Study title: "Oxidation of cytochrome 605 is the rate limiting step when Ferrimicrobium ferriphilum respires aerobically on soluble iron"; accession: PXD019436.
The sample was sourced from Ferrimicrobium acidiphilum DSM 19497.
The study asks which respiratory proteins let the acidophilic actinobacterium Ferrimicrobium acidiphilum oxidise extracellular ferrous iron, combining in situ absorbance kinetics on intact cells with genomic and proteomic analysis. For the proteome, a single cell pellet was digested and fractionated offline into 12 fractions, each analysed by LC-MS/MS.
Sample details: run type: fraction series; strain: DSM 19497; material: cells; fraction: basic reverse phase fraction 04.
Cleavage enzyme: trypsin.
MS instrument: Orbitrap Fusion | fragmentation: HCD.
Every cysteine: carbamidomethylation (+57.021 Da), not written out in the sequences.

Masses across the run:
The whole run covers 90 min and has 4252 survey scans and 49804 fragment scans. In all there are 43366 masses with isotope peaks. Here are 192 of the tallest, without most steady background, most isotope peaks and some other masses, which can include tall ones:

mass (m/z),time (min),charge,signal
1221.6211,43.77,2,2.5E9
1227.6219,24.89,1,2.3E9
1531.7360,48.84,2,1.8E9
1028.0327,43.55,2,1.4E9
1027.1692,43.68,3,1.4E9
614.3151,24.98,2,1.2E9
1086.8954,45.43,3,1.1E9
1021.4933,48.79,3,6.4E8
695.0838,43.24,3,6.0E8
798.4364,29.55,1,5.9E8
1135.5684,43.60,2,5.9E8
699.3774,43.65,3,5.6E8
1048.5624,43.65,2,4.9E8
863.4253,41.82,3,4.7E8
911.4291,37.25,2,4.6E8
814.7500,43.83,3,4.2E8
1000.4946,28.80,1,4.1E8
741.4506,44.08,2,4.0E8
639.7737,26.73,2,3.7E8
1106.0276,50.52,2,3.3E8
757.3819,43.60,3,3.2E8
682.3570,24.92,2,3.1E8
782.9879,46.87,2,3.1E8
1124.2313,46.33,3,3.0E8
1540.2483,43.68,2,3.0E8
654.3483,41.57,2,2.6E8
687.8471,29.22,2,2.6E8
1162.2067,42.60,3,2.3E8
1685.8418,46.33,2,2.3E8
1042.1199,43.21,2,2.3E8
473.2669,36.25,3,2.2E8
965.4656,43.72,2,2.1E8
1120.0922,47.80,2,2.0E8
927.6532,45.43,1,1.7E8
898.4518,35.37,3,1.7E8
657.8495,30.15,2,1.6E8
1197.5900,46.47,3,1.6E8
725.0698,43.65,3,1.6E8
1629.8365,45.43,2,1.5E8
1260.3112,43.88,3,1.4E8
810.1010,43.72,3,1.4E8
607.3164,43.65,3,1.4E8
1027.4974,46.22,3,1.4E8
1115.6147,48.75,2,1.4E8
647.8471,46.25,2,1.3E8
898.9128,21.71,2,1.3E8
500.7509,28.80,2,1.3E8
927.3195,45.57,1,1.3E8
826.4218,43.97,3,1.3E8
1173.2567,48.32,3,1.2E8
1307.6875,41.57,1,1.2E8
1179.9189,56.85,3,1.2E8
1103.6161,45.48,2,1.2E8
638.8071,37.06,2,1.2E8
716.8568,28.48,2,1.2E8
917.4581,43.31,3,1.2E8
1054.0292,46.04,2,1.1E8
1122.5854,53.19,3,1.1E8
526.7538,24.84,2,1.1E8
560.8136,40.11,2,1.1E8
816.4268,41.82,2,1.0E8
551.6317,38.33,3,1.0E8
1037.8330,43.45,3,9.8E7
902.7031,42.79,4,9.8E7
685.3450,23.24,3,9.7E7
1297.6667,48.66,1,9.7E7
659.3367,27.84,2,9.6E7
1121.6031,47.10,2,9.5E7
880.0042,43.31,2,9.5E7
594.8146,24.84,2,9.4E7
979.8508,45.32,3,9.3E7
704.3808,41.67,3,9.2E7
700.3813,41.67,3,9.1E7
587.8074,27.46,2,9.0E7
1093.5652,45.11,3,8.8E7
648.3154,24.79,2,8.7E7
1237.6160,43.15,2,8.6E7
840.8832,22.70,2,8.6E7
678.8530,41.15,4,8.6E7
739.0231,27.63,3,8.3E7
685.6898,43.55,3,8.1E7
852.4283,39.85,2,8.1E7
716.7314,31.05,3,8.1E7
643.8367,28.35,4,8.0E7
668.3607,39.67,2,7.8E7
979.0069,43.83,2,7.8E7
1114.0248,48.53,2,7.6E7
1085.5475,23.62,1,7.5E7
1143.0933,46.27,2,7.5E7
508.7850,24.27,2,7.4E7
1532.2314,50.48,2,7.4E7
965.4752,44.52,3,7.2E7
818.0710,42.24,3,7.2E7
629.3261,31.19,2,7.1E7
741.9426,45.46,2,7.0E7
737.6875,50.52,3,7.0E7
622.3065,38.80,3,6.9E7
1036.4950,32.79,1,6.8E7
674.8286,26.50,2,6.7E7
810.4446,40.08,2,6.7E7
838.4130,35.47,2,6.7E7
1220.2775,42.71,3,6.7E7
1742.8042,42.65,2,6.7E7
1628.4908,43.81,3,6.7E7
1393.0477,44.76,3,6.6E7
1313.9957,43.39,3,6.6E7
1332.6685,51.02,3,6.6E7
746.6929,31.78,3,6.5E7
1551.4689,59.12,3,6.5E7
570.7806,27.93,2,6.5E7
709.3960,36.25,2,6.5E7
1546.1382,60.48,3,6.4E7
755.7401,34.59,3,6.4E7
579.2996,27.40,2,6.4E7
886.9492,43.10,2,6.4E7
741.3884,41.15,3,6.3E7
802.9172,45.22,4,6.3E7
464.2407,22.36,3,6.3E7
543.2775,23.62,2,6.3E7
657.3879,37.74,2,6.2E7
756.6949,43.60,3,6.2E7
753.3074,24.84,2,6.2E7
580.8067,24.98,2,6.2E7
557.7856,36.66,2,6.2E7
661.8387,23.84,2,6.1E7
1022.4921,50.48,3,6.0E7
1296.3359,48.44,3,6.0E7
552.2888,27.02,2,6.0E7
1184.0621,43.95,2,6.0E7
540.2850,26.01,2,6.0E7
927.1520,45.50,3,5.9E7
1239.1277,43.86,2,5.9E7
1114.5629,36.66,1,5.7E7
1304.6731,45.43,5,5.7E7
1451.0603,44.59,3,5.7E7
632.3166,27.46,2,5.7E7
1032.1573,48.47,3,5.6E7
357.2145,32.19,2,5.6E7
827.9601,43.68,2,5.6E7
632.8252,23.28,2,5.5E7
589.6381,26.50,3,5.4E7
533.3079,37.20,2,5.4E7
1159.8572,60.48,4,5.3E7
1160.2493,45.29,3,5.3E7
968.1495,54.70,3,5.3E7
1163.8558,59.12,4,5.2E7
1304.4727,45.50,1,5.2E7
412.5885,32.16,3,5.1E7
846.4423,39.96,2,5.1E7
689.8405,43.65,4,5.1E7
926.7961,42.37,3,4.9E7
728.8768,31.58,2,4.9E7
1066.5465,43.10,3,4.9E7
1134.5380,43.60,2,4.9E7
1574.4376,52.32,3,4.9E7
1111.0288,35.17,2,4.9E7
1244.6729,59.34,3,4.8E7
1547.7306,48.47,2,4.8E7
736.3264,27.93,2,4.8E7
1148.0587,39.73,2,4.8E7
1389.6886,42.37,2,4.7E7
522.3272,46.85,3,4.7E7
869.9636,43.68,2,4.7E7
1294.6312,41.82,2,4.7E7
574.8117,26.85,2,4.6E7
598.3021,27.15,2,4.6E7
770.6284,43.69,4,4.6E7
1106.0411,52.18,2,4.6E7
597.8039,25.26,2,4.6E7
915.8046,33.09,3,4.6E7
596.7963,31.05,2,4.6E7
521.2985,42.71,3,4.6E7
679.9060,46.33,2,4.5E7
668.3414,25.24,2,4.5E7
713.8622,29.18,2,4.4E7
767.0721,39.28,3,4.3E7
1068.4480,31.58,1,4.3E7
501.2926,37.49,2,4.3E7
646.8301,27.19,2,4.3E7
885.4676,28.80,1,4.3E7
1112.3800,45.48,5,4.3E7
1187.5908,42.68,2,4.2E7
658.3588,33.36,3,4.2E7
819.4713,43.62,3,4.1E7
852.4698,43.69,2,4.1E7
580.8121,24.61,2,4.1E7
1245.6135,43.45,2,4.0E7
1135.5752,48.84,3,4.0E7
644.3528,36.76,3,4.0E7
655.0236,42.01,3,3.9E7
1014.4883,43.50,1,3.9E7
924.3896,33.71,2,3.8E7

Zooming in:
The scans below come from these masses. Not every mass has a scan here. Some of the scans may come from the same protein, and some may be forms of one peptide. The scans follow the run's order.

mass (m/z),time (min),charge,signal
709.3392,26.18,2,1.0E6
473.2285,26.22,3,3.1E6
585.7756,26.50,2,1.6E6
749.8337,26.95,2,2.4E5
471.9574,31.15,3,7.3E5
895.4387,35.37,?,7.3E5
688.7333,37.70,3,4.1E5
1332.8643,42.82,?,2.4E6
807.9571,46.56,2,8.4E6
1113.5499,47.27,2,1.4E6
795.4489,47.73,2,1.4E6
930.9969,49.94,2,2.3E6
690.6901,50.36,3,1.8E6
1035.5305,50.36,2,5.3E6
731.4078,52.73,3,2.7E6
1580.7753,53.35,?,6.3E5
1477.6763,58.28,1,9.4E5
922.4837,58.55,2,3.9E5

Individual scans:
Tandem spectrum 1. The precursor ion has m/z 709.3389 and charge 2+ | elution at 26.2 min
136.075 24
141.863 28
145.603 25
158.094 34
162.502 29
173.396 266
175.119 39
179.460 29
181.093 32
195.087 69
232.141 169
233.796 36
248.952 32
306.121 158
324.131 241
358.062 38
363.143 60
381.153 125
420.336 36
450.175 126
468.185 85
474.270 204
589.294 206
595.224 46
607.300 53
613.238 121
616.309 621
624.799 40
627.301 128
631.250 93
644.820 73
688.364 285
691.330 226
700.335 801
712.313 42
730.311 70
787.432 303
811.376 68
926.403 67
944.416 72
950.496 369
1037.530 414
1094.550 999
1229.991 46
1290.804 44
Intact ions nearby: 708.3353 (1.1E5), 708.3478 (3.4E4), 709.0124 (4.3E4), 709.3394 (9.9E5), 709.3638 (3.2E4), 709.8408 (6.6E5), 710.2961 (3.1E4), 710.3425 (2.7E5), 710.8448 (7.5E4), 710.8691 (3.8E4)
What each peak is: y1+ +R 175.12 | y2+ +G 232.14 | y4+ +IE 474.27 | y5+ +D 589.29 | y6+ +V 688.36 | y7+ +V 787.43 | y8+ +Y 950.50 | y9+ +S 1037.53 | y10+ +G 1094.55 | y11++ +H 616.31 | y12++ +G 644.82 | b3+ +EGH 324.13 | b4+ +G 381.15 | b5+ +S 468.19 | b6+ +Y 631.25 | b7+ +V 730.31 | b9+ +VD 944.42 | y1-NH3+ 158.09 | y11-H2O++ 607.30 | b3-H2O+ 306.12 | b4-H2O+ 363.14 | b5-H2O+ 450.18 | b6-H2O+ 613.24 | b7-H2O+ 712.31 | b8-H2O+ 811.38 | b9-H2O+ 926.40 | parent-H2O++ 700.34 | internal GH 195.09 | imm. Y 136.08
ID: EGHGSYVVDIEGR - confident
From: Glutamate-1-semialdehyde 2,1-aminomutase (hemL, A0A0D8FXG7)

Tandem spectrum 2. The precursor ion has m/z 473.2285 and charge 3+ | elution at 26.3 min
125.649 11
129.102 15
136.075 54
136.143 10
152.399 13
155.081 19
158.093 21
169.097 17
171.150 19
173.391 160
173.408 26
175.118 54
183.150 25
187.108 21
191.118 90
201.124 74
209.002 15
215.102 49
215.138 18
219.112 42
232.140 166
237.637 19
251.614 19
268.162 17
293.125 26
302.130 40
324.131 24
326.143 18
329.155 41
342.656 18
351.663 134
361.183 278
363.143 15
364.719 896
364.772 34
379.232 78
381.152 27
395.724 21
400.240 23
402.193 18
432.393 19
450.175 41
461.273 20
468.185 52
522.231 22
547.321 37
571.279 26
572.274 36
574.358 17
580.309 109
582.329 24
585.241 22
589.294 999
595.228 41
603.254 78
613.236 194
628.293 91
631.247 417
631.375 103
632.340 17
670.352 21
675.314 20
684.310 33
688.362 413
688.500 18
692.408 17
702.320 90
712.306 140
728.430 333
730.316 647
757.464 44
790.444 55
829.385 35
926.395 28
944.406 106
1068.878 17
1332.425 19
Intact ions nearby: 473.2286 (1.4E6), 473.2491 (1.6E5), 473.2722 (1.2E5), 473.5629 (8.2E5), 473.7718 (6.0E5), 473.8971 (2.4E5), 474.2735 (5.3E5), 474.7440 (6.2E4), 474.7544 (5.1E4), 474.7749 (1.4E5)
The same neutral mass as scan 1, at another charge and at about the same time. Shared peaks include scan 1's b5+, b6+, b7+, b9+, y1+, y2+, y5+ and y6+.
What each peak is: y1+ +R 175.12 | y2+ +G 232.14 | y3+ +E 361.18 | y4++ +I 237.64 | y5+ +D 589.29 | y6+ +V 688.36 | b3+ +EGH 324.13 | b4+ +G 381.15 | b5+ +S 468.19 | b6+ +Y 631.25 | b7+ +V 730.32 | b8+ +V 829.39 | b9+ +D 944.41 | y1-NH3+ 158.09 | y5-H2O+ 571.28 | y6-H2O+ 670.35 | b4-H2O+ 363.14 | b5-H2O+ 450.18 | b6-H2O+ 613.24 | b7-H2O+ 712.31 | b9-H2O+ 926.40 | a6+ 603.25 | a7+ 702.32 | internal VD-CO 187.11 | internal VD 215.10 | imm. Y 136.08
ID: EGHGSYVVDIEGR - confident
From: Glutamate-1-semialdehyde 2,1-aminomutase (hemL, A0A0D8FXG7)

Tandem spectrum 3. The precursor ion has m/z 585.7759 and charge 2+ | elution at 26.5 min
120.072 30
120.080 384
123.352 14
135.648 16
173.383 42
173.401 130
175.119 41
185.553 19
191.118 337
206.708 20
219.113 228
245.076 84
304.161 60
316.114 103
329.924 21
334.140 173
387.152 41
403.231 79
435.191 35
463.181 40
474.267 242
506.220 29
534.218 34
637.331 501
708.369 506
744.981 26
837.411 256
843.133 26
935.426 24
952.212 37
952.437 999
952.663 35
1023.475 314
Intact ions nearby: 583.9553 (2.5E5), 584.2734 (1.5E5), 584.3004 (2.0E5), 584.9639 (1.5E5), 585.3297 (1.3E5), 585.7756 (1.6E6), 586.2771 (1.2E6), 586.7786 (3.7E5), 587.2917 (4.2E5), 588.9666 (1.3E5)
What each peak is: y1+ +R 175.12 | y2+ +E 304.16 | y3+ +V 403.23 | y4+ +A 474.27 | y5+ +Y 637.33 | y6+ +A 708.37 | y7+ +E 837.41 | y8+ +D 952.44 | y9+ +A 1023.48 | b2+ +FA 219.11 | b3+ +D 334.14 | b4+ +E 463.18 | b5+ +A 534.22 | a2+ 191.12 | a4+ 435.19 | internal DE 245.08 | internal ADE 316.11 | internal ADEA 387.15 | imm. F 120.08
ID: FADEAYAVER - confident
From: Serine--tRNA ligase (serS, A0A0D8FR43)

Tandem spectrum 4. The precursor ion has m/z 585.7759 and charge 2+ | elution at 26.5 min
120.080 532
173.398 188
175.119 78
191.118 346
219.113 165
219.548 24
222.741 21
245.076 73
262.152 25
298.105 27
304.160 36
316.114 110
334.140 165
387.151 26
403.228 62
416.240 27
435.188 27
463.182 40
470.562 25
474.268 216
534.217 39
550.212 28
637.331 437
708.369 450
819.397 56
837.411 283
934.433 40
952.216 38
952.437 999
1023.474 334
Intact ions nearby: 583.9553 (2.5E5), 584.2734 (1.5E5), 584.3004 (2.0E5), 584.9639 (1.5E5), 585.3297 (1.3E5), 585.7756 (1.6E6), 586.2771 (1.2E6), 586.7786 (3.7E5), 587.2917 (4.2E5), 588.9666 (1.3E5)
Same precursor as scan 3 and at about the same time. Recurring here: that scan's y2+, y3+, y4+, y5+, y6+, y7+, y8+ and y9+.
What each peak is: y1+ +R 175.12 | y2+ +E 304.16 | y3+ +V 403.23 | y4+ +A 474.27 | y5+ +Y 637.33 | y6+ +A 708.37 | y7+ +E 837.41 | y8+ +D 952.44 | y9+ +A 1023.47 | b2+ +FA 219.11 | b3+ +D 334.14 | b4+ +E 463.18 | b5+ +A 534.22 | y7-H2O+ 819.40 | y8-H2O+ 934.43 | a2+ 191.12 | a4+ 435.19 | internal DE 245.08 | internal ADE-H2O 298.11 | internal ADE 316.11 | internal ADEA 387.15 | imm. F 120.08
ID: FADEAYAVER - confident
From: Serine--tRNA ligase (serS, A0A0D8FR43)

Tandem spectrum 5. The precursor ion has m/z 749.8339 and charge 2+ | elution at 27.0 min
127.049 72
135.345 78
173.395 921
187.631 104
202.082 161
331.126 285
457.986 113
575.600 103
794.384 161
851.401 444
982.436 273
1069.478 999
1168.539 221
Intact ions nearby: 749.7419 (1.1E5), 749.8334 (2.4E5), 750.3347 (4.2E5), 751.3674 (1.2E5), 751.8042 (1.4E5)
What each peak is: y7+ 794.38 | y8+ +G 851.40 | y9+ +M 982.44 | y10+ +S 1069.48 | y11+ +V 1168.54 | b2+ +SN 202.08 | b3+ +E 331.13
ID: SNEVSMGNEAAFSR - fairly confident
From: Glutamate-1-semialdehyde 2,1-aminomutase (hemL, A0A0D8FXG7)

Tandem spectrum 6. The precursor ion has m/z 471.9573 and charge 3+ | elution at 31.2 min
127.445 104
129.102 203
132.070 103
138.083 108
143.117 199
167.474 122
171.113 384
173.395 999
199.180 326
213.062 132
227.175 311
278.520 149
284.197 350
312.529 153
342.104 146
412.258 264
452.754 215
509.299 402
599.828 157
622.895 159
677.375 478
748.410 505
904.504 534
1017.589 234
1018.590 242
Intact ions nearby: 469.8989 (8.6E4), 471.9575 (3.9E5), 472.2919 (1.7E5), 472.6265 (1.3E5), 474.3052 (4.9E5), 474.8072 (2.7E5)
What each peak is: y4+ 412.26 | y7+ +GAH 677.38 | y8+ +A 748.41 | y10+ +GV 904.50 | y10++ 452.75 | y11+ +L 1017.59 | y11++ 509.30 | b2+ +VA 171.11 | b3+ +L 284.20 | y1-H2O+ 129.10 | a2+ 143.12 | internal LI-CO 199.18 | internal LI 227.18 | y11+ isotope 1018.59
ID: VALILGVAGAHPAPK - confident
From: VIT family protein (FEAC_13680, A0A0D8FUT4)

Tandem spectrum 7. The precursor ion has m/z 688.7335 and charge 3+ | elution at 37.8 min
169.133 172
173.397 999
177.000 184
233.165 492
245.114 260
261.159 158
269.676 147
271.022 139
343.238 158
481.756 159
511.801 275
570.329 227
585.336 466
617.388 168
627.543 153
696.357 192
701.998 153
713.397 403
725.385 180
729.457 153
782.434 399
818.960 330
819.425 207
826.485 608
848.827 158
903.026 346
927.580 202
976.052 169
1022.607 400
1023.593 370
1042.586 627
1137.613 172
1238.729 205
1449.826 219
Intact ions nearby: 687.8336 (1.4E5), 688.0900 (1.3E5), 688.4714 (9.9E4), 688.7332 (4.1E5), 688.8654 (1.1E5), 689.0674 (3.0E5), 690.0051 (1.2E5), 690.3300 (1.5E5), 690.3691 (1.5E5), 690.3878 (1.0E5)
What each peak is: y3+ +PVK 343.24 | y6+ +GAN 585.34 | y7+ +Q 713.40 | y8+ +I 826.49 | y10+ +PV 1022.61 | y10++ 511.80 | y11+ +D 1137.61 | y19++ 976.05 | b2+ +LF 261.16 | b9+ 927.58 | b10+ +D 1042.59 | b11++ +P 570.33 | b12+ +V 1238.73 | y7-NH3+ 696.36 | a2+ 233.17
ID: LFGGKLPTIDPVIQGANPVK - fairly confident
From: L,D-transpeptidase catalytic domain (FEAC_13390, A0A0D8FX41)

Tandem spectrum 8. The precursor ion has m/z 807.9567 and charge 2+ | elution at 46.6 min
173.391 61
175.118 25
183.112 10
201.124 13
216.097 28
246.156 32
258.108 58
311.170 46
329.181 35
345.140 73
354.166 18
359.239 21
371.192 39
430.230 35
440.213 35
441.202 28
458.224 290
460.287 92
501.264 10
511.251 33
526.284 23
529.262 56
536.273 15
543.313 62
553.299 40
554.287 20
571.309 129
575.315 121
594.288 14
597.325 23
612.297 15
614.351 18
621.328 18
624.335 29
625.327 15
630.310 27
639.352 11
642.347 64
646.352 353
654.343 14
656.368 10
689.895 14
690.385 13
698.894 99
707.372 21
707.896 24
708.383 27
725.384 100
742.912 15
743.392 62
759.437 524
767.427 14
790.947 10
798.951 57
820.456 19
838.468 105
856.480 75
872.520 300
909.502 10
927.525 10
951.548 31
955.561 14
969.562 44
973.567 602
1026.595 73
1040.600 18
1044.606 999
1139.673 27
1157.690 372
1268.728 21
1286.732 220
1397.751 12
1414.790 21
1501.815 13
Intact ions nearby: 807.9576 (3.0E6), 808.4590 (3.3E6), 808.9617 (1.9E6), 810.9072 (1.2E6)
What each peak is: y1+ +R 175.12 | y2+ +A 246.16 | y3+ +L 359.24 | y4+ +T 460.29 | y5+ +D 575.32 | y6+ +A 646.35 | y7+ +L 759.44 | y8+ +L 872.52 | y9+ +T 973.57 | y10+ +A 1044.61 | y11+ +I 1157.69 | y12+ +E 1286.73 | y13+ +Q 1414.79 | y13++ 707.90 | y14+ +S 1501.82 | b2+ +LS 201.12 | b3+ +Q 329.18 | b4+ +E 458.22 | b5+ +I 571.31 | b6+ +A 642.35 | b7+ +T 743.39 | b8+ +L 856.48 | b9+ +L 969.56 | b10+ +A 1040.60 | y9-H2O+ 955.56 | y10-H2O+ 1026.60 | y11-H2O+ 1139.67 | y12-H2O+ 1268.73 | y13-H2O++ 698.89 | b2-H2O+ 183.11 | b3-H2O+ 311.17 | b4-H2O+ 440.21 | b4-NH3+ 441.20 | b5-H2O+ 553.30 | b5-NH3+ 554.29 | b6-H2O+ 624.34 | b7-H2O+ 725.38 | b8-H2O+ 838.47 | b9-H2O+ 951.55 | a4+ 430.23 | a5+ 543.31 | a6+ 614.35 | parent-H2O++ 798.95 | internal SQ 216.10 | internal QE 258.11 | internal SQE 345.14 | internal QEI 371.19
ID: LSQEIATLLADTLAR - confident
From: Heptaprenyl diphosphate synthase component 2 (hepT, A0A0D8FXI8)

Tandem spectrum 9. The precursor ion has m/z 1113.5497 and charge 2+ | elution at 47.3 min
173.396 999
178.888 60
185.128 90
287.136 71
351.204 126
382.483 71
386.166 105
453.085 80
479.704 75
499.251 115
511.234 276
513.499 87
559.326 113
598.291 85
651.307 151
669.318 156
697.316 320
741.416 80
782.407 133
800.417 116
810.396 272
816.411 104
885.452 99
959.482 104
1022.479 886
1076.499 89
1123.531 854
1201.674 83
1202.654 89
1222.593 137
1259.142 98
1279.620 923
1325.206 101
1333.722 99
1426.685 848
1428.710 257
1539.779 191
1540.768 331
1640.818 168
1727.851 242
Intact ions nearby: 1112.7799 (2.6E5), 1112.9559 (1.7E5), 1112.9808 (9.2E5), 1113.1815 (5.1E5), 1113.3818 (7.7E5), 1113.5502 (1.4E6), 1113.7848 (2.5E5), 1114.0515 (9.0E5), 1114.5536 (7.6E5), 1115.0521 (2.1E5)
What each peak is: y3+ +FGK 351.20 | y4+ +C 511.23 | y5+ +W 697.32 | y6+ +L 810.40 | y8+ +PD 1022.48 | y9+ +T 1123.53 | y10+ +V 1222.59 | y11+ +G 1279.62 | y12+ +F 1426.69 | y13+ +L 1539.78 | y14+ +T 1640.82 | y15+ +S 1727.85 | b2+ +IA 185.13 | b6+ 499.25 | b9+ +STL 800.42 | b8-H2O+ 669.32 | b9-H2O+ 782.41
ID: IAEGGASTLFGVTPDLWCFGK - confident
From: Glutamate-1-semialdehyde 2,1-aminomutase (hemL, A0A0D8FXG7)

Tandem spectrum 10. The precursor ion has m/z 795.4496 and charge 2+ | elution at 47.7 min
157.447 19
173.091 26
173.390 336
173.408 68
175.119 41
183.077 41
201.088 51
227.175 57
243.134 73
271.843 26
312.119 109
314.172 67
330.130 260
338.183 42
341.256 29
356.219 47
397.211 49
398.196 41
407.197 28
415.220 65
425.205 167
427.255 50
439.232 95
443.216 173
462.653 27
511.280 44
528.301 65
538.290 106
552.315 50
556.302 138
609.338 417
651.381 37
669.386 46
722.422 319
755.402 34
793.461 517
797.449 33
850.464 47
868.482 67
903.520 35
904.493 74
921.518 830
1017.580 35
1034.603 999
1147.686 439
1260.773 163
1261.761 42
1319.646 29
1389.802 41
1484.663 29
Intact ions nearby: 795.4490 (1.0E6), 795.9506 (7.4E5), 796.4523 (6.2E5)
What each peak is: y1+ +R 175.12 | y2+ +Y 338.18 | y3+ +T 439.23 | y4+ +L 552.32 | y5+ +G 609.34 | y6+ +L 722.42 | y7+ +A 793.46 | y8+ +Q 921.52 | y9+ +L 1034.60 | y10+ +L 1147.69 | y11+ +L 1260.77 | y12+ +E 1389.80 | b2+ +Q[Deamidated]A 201.09 | b3+ +E 330.13 | b4+ +L 443.22 | b5+ +L 556.30 | b6+ +L 669.39 | b7+ +Q 797.45 | b8+ +A 868.48 | y8-NH3+ 904.49 | y9-NH3+ 1017.58 | b2-H2O+ 183.08 | b3-H2O+ 312.12 | b4-H2O+ 425.21 | b5-H2O+ 538.29 | b6-H2O+ 651.38 | b8-H2O+ 850.46 | a2+ 173.09 | a4+ 415.22 | a5+ 528.30 | internal LL 227.18 | internal EL 243.13 | internal AEL 314.17 | internal ELL 356.22 | internal AELL 427.26
ID: Q[Deamidated]AELLLQALGLTYR - confident
From: Serine--tRNA ligase (serS, A0A0D8FR43)

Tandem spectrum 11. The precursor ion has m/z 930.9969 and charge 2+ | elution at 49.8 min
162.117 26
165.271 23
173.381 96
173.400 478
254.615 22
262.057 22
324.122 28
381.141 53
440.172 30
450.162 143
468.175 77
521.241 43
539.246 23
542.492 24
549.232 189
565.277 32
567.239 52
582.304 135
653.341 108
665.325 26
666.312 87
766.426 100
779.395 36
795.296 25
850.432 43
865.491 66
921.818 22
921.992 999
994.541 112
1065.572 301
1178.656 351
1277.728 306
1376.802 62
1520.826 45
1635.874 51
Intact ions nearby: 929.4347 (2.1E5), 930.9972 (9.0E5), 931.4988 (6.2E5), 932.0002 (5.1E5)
What each peak is: y4+ 582.30 | y5+ +A 653.34 | y6+ +L 766.43 | y7+ +V 865.49 | y8+ +E 994.54 | y9+ +A 1065.57 | y10+ +L 1178.66 | y11+ +V 1277.73 | y12+ +V 1376.80 | y15+ +DGS 1635.87 | y4-NH3+ 565.28 | b3-NH3+ 324.12 | b4-NH3+ 381.14 | b5-NH3+ 468.18 | b6-NH3+ 567.24 | b7-H2O+ 665.33 | b7-NH3+ 666.31 | b8-NH3+ 779.40 | b9-NH3+ 850.43 | parent-H2O++ 921.99
ID: QPDGSVVLAEVLAPYFR - confident
From: Serine--tRNA ligase (serS, A0A0D8FR43)

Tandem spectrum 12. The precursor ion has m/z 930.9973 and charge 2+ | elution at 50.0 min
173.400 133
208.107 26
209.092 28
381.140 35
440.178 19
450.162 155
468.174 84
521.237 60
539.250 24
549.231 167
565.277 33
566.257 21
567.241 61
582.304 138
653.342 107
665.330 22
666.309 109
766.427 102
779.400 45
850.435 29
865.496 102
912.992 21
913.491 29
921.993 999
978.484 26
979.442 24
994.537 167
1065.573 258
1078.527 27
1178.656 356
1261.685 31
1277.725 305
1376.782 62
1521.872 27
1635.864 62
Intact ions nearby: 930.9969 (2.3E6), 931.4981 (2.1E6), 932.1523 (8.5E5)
Same precursor as scan 11 and at about the same time. Shared peaks include scan 11's y6+, y7+, y8+, y9+, y10+, y11+, y12+ and y15+.
What each peak is: y4+ 582.30 | y5+ +A 653.34 | y6+ +L 766.43 | y7+ +V 865.50 | y8+ +E 994.54 | y9+ +A 1065.57 | y10+ +L 1178.66 | y11+ +V 1277.73 | y12+ +V 1376.78 | y15+ +DGS 1635.86 | y4-NH3+ 565.28 | b2-H2O+ 208.11 | b2-NH3+ 209.09 | b4-NH3+ 381.14 | b5-NH3+ 468.17 | b6-H2O+ 566.26 | b6-NH3+ 567.24 | b7-H2O+ 665.33 | b7-NH3+ 666.31 | b8-NH3+ 779.40 | b9-NH3+ 850.44 | b10-H2O+ 978.48 | b13-H2O+ 1261.69 | parent-H2O++ 921.99
ID: QPDGSVVLAEVLAPYFR - confident
From: Serine--tRNA ligase (serS, A0A0D8FR43)

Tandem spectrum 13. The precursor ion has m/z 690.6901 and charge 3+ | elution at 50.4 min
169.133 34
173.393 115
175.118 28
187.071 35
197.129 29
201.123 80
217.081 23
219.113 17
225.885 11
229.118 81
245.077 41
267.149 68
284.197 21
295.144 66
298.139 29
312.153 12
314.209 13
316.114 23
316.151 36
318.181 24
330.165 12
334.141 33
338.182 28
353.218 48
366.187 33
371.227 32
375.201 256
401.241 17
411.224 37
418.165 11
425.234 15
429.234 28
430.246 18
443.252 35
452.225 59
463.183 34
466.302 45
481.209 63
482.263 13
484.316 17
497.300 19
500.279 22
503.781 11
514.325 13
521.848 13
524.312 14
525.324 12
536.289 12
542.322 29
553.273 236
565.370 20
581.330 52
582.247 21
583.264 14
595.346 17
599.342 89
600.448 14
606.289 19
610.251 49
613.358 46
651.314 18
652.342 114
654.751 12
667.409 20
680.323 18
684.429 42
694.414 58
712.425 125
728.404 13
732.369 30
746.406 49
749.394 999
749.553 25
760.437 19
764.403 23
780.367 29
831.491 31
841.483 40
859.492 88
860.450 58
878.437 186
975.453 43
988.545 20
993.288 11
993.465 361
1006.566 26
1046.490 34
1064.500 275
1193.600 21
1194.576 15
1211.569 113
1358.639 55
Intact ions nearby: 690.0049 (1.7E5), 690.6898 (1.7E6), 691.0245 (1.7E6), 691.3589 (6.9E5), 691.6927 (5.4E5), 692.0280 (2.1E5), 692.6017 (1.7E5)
What each peak is: y1+ +R 175.12 | y2+ +Y 338.18 | y3+ +N 452.23 | y4+ +T 553.27 | y5+ +V 652.34 | y6+ +P 749.39 | y6++ 375.20 | y7+ +E 878.44 | y8+ +D 993.47 | y9+ +A 1064.50 | y10+ +F 1211.57 | y10++ 606.29 | y11+ +F 1358.64 | b2+ +VE 229.12 | b3+ +S 316.15 | b4+ +L 429.23 | b5+ +L 542.32 | b6+ +G 599.34 | b7+ +I 712.43 | b8+ +F 859.49 | b9+ +F 1006.57 | y6-NH3+ 732.37 | y8-H2O+ 975.45 | y9-H2O+ 1046.49 | b3-H2O+ 298.14 | b4-H2O+ 411.22 | b5-H2O+ 524.31 | b6-H2O+ 581.33 | b7-H2O+ 694.41 | b8-H2O+ 841.48 | b9-H2O+ 988.55 | a2+ 201.12 | a4+ 401.24 | a5+ 514.33 | a7+ 684.43 | internal PV-CO 169.13 | internal AD 187.07 | internal PV 197.13 | internal ES 217.08 | internal FA 219.11 | internal DE 245.08 | internal FF-CO 267.15 | internal LLG 284.20 | internal FF 295.14 | internal ESL-H2O 312.15 | internal SLL 314.21 | internal ADE 316.11 | internal GIF 318.18 | internal ESL 330.17 | internal FAD 334.14 | internal SLLG 371.23 | internal ESLL 443.25 | internal FADE 463.18 | internal FFAD 481.21
ID: VESLLGIFFADEPVTNYR - confident
From: Glutamate-1-semialdehyde 2,1-aminomutase (hemL, A0A0D8FXG7)

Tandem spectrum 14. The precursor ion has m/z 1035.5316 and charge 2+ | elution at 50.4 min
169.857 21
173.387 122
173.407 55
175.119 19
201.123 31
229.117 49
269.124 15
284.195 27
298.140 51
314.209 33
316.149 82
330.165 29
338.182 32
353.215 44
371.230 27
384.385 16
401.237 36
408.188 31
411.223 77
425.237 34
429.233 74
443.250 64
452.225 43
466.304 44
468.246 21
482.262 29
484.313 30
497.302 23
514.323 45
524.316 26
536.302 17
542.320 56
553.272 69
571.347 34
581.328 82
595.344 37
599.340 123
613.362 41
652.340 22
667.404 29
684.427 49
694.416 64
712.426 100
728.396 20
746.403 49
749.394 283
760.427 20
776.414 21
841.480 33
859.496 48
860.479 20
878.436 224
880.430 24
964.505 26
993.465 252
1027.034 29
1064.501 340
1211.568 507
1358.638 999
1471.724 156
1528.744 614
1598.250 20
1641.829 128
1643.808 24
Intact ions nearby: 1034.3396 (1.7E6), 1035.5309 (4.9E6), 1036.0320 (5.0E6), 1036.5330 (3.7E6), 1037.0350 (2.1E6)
The same neutral mass as scan 13, in a different charge state and at about the same time. The peaks in common include that scan's y4+, y5+, y6+, y7+, y8+, y9+, y10+ and y11+.
What each peak is: y1+ +R 175.12 | y2+ +Y 338.18 | y3+ +N 452.23 | y4+ +T 553.27 | y5+ +V 652.34 | y6+ +P 749.39 | y7+ +E 878.44 | y8+ +D 993.47 | y9+ +A 1064.50 | y10+ +F 1211.57 | y11+ +F 1358.64 | y12+ +I 1471.72 | y13+ +G 1528.74 | y14+ +L 1641.83 | b2+ +VE 229.12 | b3+ +S 316.15 | b4+ +L 429.23 | b5+ +L 542.32 | b6+ +G 599.34 | b7+ +I 712.43 | b8+ +F 859.50 | b3-H2O+ 298.14 | b4-H2O+ 411.22 | b6-H2O+ 581.33 | b7-H2O+ 694.42 | b8-H2O+ 841.48 | a2+ 201.12 | a4+ 401.24 | a5+ 514.32 | a6+ 571.35 | a7+ 684.43 | internal LLG 284.20 | internal SLL 314.21 | internal ESL 330.17 | internal SLLG 371.23 | internal ESLL 443.25
ID: VESLLGIFFADEPVTNYR - confident
From: Glutamate-1-semialdehyde 2,1-aminomutase (hemL, A0A0D8FXG7)

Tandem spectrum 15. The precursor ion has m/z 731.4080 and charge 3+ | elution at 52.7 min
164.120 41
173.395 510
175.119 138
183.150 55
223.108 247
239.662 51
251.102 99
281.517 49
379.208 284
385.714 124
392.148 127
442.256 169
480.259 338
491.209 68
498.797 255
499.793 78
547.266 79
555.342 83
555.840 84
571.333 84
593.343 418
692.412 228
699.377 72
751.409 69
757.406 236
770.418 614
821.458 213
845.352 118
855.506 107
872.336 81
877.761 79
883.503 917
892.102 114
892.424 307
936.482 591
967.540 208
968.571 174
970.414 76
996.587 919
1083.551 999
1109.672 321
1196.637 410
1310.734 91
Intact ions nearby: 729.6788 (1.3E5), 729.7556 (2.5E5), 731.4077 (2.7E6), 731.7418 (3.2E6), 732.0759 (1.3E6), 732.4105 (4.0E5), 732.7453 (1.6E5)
What each peak is: y1+ +R 175.12 | y3+ +GF 379.21 | y4+ +T 480.26 | y5+ +I 593.34 | y6+ +V 692.41 | y7+ +E 821.46 | y8+ +D 936.48 | y9+ +F 1083.55 | y10+ +I 1196.64 | b7+ 699.38 | b8+ +A 770.42 | b8++ 385.71 | b9+ +L 883.50 | b9++ 442.26 | b10+ +L 996.59 | b10++ 498.80 | b11+ +I 1109.67 | b11++ 555.34 | a9+ 855.51 | internal FDE 392.15 | b11++ isotope 555.84
ID: RLATEAGALLIFDEVITGFR - confident
From: Glutamate-1-semialdehyde 2,1-aminomutase (hemL, A0A0D8FXG7)

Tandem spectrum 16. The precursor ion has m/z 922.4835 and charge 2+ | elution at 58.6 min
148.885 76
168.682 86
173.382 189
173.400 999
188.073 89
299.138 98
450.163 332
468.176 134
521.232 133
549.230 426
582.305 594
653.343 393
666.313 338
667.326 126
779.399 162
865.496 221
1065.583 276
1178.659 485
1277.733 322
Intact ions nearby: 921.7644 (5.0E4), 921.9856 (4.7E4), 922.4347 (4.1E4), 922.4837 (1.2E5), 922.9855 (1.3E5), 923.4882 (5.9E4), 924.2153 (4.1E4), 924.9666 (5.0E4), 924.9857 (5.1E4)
Against scan 11, this peptide measures about 17.03 Da lighter. The peaks in common include scan 11's y4+, y5+, y7+, y9+, y10+ and y11+.
What each peak is: y4+ 582.31 | y5+ +A 653.34 | y7+ +VL 865.50 | y9+ +AE 1065.58 | y10+ +L 1178.66 | y11+ +V 1277.73 | b5+ 468.18 | b7+ +VV 666.31 | b8+ +L 779.40 | b5-H2O+ 450.16 | b6-H2O+ 549.23
ID: [Gln->pyro-Glu]-QPDGSVVLAEVLAPYFR - fairly confident
From: Serine--tRNA ligase (serS, A0A0D8FR43)

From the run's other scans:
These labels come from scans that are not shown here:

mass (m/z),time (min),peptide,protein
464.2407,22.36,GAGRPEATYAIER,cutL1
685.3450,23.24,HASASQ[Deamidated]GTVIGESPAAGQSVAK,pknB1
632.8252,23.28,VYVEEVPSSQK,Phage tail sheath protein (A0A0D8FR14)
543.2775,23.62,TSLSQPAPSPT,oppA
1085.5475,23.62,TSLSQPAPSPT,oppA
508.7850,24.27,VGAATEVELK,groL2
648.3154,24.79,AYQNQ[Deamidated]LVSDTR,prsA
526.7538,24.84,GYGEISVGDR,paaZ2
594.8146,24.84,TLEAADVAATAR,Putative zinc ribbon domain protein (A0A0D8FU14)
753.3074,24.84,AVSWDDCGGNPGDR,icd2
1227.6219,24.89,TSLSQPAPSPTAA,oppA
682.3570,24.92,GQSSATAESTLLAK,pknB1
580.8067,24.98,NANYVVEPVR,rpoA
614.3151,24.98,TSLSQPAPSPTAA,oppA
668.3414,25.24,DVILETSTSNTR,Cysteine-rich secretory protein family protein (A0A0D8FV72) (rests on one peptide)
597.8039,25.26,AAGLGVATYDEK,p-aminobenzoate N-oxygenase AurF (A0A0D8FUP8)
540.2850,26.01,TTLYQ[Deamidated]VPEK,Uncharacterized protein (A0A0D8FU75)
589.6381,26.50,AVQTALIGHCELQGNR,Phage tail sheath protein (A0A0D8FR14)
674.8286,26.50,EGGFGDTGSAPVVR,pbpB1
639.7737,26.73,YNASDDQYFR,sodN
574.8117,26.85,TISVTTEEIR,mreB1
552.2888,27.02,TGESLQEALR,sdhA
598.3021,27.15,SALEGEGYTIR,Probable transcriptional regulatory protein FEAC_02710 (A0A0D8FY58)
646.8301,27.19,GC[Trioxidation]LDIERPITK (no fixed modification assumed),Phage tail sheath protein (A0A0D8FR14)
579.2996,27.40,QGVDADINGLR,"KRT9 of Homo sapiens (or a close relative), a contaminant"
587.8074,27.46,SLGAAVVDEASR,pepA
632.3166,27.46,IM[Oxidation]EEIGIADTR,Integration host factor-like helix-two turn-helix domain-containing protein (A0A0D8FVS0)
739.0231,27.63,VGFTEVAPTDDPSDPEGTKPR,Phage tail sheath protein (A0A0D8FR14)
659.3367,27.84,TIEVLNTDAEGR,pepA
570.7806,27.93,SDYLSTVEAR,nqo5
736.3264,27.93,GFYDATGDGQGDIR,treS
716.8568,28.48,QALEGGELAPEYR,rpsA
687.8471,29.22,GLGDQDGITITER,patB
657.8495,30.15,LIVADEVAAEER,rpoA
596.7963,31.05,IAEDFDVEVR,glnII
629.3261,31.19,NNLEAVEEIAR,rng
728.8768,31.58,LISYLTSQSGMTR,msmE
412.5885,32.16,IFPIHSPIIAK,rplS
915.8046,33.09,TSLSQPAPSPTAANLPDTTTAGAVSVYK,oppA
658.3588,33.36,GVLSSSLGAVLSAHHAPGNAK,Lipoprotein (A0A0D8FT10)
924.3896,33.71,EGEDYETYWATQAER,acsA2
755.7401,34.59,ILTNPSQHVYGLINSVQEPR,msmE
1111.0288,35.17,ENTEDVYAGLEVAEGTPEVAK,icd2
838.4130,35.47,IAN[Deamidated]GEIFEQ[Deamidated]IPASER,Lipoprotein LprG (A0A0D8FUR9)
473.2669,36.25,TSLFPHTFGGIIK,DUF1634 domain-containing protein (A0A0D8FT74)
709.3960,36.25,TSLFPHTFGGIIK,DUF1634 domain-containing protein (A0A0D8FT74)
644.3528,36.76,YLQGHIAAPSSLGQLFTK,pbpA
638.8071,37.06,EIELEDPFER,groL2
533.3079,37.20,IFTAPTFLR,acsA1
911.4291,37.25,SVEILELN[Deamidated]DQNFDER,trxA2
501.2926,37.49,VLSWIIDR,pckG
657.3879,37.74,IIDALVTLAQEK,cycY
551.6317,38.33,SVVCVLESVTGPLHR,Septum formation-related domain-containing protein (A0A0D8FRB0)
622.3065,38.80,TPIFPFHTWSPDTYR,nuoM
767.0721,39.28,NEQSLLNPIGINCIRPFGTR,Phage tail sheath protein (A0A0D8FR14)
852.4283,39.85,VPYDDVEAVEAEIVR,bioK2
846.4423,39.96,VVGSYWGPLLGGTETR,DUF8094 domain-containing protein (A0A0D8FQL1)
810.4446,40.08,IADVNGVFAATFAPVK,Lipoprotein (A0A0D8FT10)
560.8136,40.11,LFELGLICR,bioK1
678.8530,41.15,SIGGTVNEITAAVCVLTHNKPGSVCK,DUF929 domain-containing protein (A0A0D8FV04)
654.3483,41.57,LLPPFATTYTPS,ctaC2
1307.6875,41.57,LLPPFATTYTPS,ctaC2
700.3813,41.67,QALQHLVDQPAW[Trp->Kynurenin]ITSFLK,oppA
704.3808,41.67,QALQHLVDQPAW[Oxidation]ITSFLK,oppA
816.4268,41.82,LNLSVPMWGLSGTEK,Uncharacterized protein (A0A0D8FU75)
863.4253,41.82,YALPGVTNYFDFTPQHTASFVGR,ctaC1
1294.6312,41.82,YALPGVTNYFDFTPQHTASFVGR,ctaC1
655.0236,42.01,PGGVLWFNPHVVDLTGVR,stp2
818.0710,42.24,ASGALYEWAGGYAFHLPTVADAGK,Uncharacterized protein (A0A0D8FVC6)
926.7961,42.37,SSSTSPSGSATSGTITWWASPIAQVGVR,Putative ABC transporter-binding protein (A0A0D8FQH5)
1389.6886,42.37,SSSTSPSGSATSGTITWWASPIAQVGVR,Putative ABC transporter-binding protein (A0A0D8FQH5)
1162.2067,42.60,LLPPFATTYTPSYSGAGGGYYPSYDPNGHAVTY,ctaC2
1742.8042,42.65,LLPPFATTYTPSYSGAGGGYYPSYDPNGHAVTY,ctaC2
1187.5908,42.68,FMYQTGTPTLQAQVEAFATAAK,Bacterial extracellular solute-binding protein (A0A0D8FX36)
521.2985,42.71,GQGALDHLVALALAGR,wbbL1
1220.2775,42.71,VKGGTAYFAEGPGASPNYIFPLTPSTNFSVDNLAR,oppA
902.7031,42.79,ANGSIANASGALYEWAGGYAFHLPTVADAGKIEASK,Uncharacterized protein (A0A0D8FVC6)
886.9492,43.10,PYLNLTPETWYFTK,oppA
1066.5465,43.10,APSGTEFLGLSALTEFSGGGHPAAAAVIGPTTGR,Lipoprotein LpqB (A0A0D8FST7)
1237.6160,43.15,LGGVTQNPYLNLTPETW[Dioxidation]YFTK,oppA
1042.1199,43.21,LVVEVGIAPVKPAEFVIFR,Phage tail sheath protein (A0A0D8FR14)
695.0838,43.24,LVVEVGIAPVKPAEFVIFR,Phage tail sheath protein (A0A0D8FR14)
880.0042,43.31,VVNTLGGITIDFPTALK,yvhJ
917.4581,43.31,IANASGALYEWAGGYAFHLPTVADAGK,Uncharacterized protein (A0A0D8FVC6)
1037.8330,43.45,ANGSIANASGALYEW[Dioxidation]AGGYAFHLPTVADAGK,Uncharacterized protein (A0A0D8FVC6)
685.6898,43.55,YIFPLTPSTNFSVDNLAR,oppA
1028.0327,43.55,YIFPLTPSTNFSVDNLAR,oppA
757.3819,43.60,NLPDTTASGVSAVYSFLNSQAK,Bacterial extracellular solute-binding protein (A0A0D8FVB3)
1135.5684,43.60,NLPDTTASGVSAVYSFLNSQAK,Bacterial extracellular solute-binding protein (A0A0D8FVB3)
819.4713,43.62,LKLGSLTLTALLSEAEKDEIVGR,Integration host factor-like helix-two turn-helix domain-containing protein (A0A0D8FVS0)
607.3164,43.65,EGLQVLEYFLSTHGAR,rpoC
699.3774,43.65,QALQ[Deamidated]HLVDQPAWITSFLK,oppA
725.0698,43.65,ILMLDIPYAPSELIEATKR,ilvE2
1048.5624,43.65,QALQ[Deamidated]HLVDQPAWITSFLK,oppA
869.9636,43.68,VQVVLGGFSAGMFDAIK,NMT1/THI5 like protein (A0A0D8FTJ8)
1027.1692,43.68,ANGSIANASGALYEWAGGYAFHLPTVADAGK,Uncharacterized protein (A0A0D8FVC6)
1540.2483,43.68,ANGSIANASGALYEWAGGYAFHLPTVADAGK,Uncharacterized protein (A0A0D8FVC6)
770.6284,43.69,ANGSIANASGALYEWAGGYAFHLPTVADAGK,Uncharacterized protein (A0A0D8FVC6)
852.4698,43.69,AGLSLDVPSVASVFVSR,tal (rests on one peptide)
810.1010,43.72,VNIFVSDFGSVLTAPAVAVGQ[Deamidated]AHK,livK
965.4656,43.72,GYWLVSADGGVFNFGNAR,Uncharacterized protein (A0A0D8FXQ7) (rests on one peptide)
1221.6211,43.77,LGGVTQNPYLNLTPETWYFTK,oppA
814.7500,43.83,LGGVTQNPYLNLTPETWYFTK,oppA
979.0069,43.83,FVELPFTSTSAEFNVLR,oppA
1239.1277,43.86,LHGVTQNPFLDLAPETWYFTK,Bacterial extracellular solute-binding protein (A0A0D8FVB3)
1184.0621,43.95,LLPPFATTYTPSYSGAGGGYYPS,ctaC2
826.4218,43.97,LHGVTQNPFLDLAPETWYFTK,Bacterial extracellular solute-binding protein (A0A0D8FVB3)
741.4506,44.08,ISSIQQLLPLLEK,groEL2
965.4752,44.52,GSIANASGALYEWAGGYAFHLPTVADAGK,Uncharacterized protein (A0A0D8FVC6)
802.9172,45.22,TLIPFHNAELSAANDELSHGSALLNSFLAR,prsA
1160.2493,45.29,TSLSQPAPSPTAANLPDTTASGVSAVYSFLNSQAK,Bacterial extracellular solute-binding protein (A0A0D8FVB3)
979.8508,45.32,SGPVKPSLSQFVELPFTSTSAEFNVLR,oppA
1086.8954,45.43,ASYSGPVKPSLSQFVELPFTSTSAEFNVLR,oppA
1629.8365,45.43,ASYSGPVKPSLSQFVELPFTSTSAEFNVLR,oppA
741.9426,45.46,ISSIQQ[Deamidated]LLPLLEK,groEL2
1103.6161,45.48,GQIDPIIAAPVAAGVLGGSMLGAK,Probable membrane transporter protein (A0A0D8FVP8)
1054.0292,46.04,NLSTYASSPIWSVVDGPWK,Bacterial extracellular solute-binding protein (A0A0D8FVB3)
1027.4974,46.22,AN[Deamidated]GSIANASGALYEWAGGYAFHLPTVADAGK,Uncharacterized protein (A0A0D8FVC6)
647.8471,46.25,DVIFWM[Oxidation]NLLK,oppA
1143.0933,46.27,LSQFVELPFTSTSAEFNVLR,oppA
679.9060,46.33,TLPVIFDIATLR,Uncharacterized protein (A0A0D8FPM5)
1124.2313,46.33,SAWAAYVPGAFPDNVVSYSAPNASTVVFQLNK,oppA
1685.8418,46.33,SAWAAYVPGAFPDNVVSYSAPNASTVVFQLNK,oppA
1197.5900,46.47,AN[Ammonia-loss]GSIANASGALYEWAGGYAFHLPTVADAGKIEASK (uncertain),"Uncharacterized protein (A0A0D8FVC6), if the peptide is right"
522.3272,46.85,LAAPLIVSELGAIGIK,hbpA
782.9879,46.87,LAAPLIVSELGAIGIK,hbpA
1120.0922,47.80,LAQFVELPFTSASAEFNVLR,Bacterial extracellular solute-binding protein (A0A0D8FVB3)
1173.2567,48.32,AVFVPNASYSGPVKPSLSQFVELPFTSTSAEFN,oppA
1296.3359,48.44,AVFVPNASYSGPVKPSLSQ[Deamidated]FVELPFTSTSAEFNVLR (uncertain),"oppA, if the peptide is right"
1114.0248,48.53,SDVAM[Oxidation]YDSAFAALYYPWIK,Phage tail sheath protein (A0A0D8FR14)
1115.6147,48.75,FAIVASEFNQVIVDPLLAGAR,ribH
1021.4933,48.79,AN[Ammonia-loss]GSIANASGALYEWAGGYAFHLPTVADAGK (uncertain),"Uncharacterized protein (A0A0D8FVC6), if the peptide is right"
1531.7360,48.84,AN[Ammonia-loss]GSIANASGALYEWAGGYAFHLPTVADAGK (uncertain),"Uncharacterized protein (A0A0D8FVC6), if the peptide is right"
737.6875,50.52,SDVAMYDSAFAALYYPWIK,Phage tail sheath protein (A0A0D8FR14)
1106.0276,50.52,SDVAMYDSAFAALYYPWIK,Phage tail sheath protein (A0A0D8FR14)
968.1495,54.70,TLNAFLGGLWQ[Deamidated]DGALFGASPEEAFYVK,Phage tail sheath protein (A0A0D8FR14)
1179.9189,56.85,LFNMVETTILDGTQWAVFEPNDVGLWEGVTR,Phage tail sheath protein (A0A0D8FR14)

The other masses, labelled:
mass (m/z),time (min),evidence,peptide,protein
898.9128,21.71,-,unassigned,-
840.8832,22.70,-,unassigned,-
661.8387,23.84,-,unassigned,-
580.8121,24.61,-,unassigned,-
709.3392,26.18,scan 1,EGHGSYVVDIEGR,hemL
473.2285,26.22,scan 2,EGHGSYVVDIEGR,hemL
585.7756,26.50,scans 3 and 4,FADEAYAVER,serS
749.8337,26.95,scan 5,SNEVSMGNEAAFSR,hemL
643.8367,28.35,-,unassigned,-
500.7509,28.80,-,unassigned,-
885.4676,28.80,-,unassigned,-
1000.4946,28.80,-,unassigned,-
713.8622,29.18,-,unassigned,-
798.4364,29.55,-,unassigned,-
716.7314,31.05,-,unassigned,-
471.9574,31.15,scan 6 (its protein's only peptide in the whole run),VALILGVAGAHPAPK,VIT family protein (A0A0D8FUT4) (rests on one peptide)
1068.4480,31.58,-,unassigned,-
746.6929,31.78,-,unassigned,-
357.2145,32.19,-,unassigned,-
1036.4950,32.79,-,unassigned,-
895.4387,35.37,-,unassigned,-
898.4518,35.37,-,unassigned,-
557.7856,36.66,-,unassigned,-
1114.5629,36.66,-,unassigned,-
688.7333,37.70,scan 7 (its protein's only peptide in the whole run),LFGGKLPTIDPVIQGANPVK,"L,D-transpeptidase catalytic domain (A0A0D8FX41) (rests on one peptide)"
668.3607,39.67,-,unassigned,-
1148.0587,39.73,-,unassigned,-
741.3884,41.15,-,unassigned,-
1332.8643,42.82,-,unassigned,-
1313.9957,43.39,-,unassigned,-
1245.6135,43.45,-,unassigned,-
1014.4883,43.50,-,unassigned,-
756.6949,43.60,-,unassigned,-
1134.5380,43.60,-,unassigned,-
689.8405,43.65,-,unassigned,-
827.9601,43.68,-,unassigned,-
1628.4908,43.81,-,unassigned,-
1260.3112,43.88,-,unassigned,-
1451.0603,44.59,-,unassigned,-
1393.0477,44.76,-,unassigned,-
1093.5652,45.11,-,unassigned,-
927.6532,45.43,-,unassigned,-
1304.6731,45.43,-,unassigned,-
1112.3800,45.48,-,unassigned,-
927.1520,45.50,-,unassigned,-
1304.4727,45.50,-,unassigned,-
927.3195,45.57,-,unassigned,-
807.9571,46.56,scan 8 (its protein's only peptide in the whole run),LSQEIATLLADTLAR,hepT (rests on one peptide)
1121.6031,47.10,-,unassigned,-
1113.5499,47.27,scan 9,IAEGGASTLFGVTPDLWCFGK,hemL
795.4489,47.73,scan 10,Q[Deamidated]AELLLQALGLTYR,serS
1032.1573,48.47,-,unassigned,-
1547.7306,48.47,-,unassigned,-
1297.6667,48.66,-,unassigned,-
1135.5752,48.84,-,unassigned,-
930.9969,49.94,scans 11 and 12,QPDGSVVLAEVLAPYFR,serS
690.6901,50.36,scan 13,VESLLGIFFADEPVTNYR,hemL
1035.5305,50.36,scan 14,VESLLGIFFADEPVTNYR,hemL
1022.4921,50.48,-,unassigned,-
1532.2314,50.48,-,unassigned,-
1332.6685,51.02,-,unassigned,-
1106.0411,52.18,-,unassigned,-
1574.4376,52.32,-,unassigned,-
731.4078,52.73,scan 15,RLATEAGALLIFDEVITGFR,hemL
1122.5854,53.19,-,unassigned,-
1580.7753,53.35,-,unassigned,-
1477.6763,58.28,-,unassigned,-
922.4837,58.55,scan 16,[Gln->pyro-Glu]-QPDGSVVLAEVLAPYFR,serS
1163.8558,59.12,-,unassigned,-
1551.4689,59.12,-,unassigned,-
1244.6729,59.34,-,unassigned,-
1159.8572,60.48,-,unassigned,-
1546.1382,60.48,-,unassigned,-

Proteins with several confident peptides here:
- Scans 1, 2, 5, 9, 13, 14 and 15: 5 peptides of Glutamate-1-semialdehyde 2,1-aminomutase (hemL, A0A0D8FXG7). These scans cover residues 4-17, 45-57, 225-265 and 350-367 of its 433 residues.
- Scans 3, 4, 10, 11, 12 and 16: 3 peptides of Serine--tRNA ligase (serS, A0A0D8FR43). These scans cover residues 226-235, 317-330 and 413-429 of its 447 residues.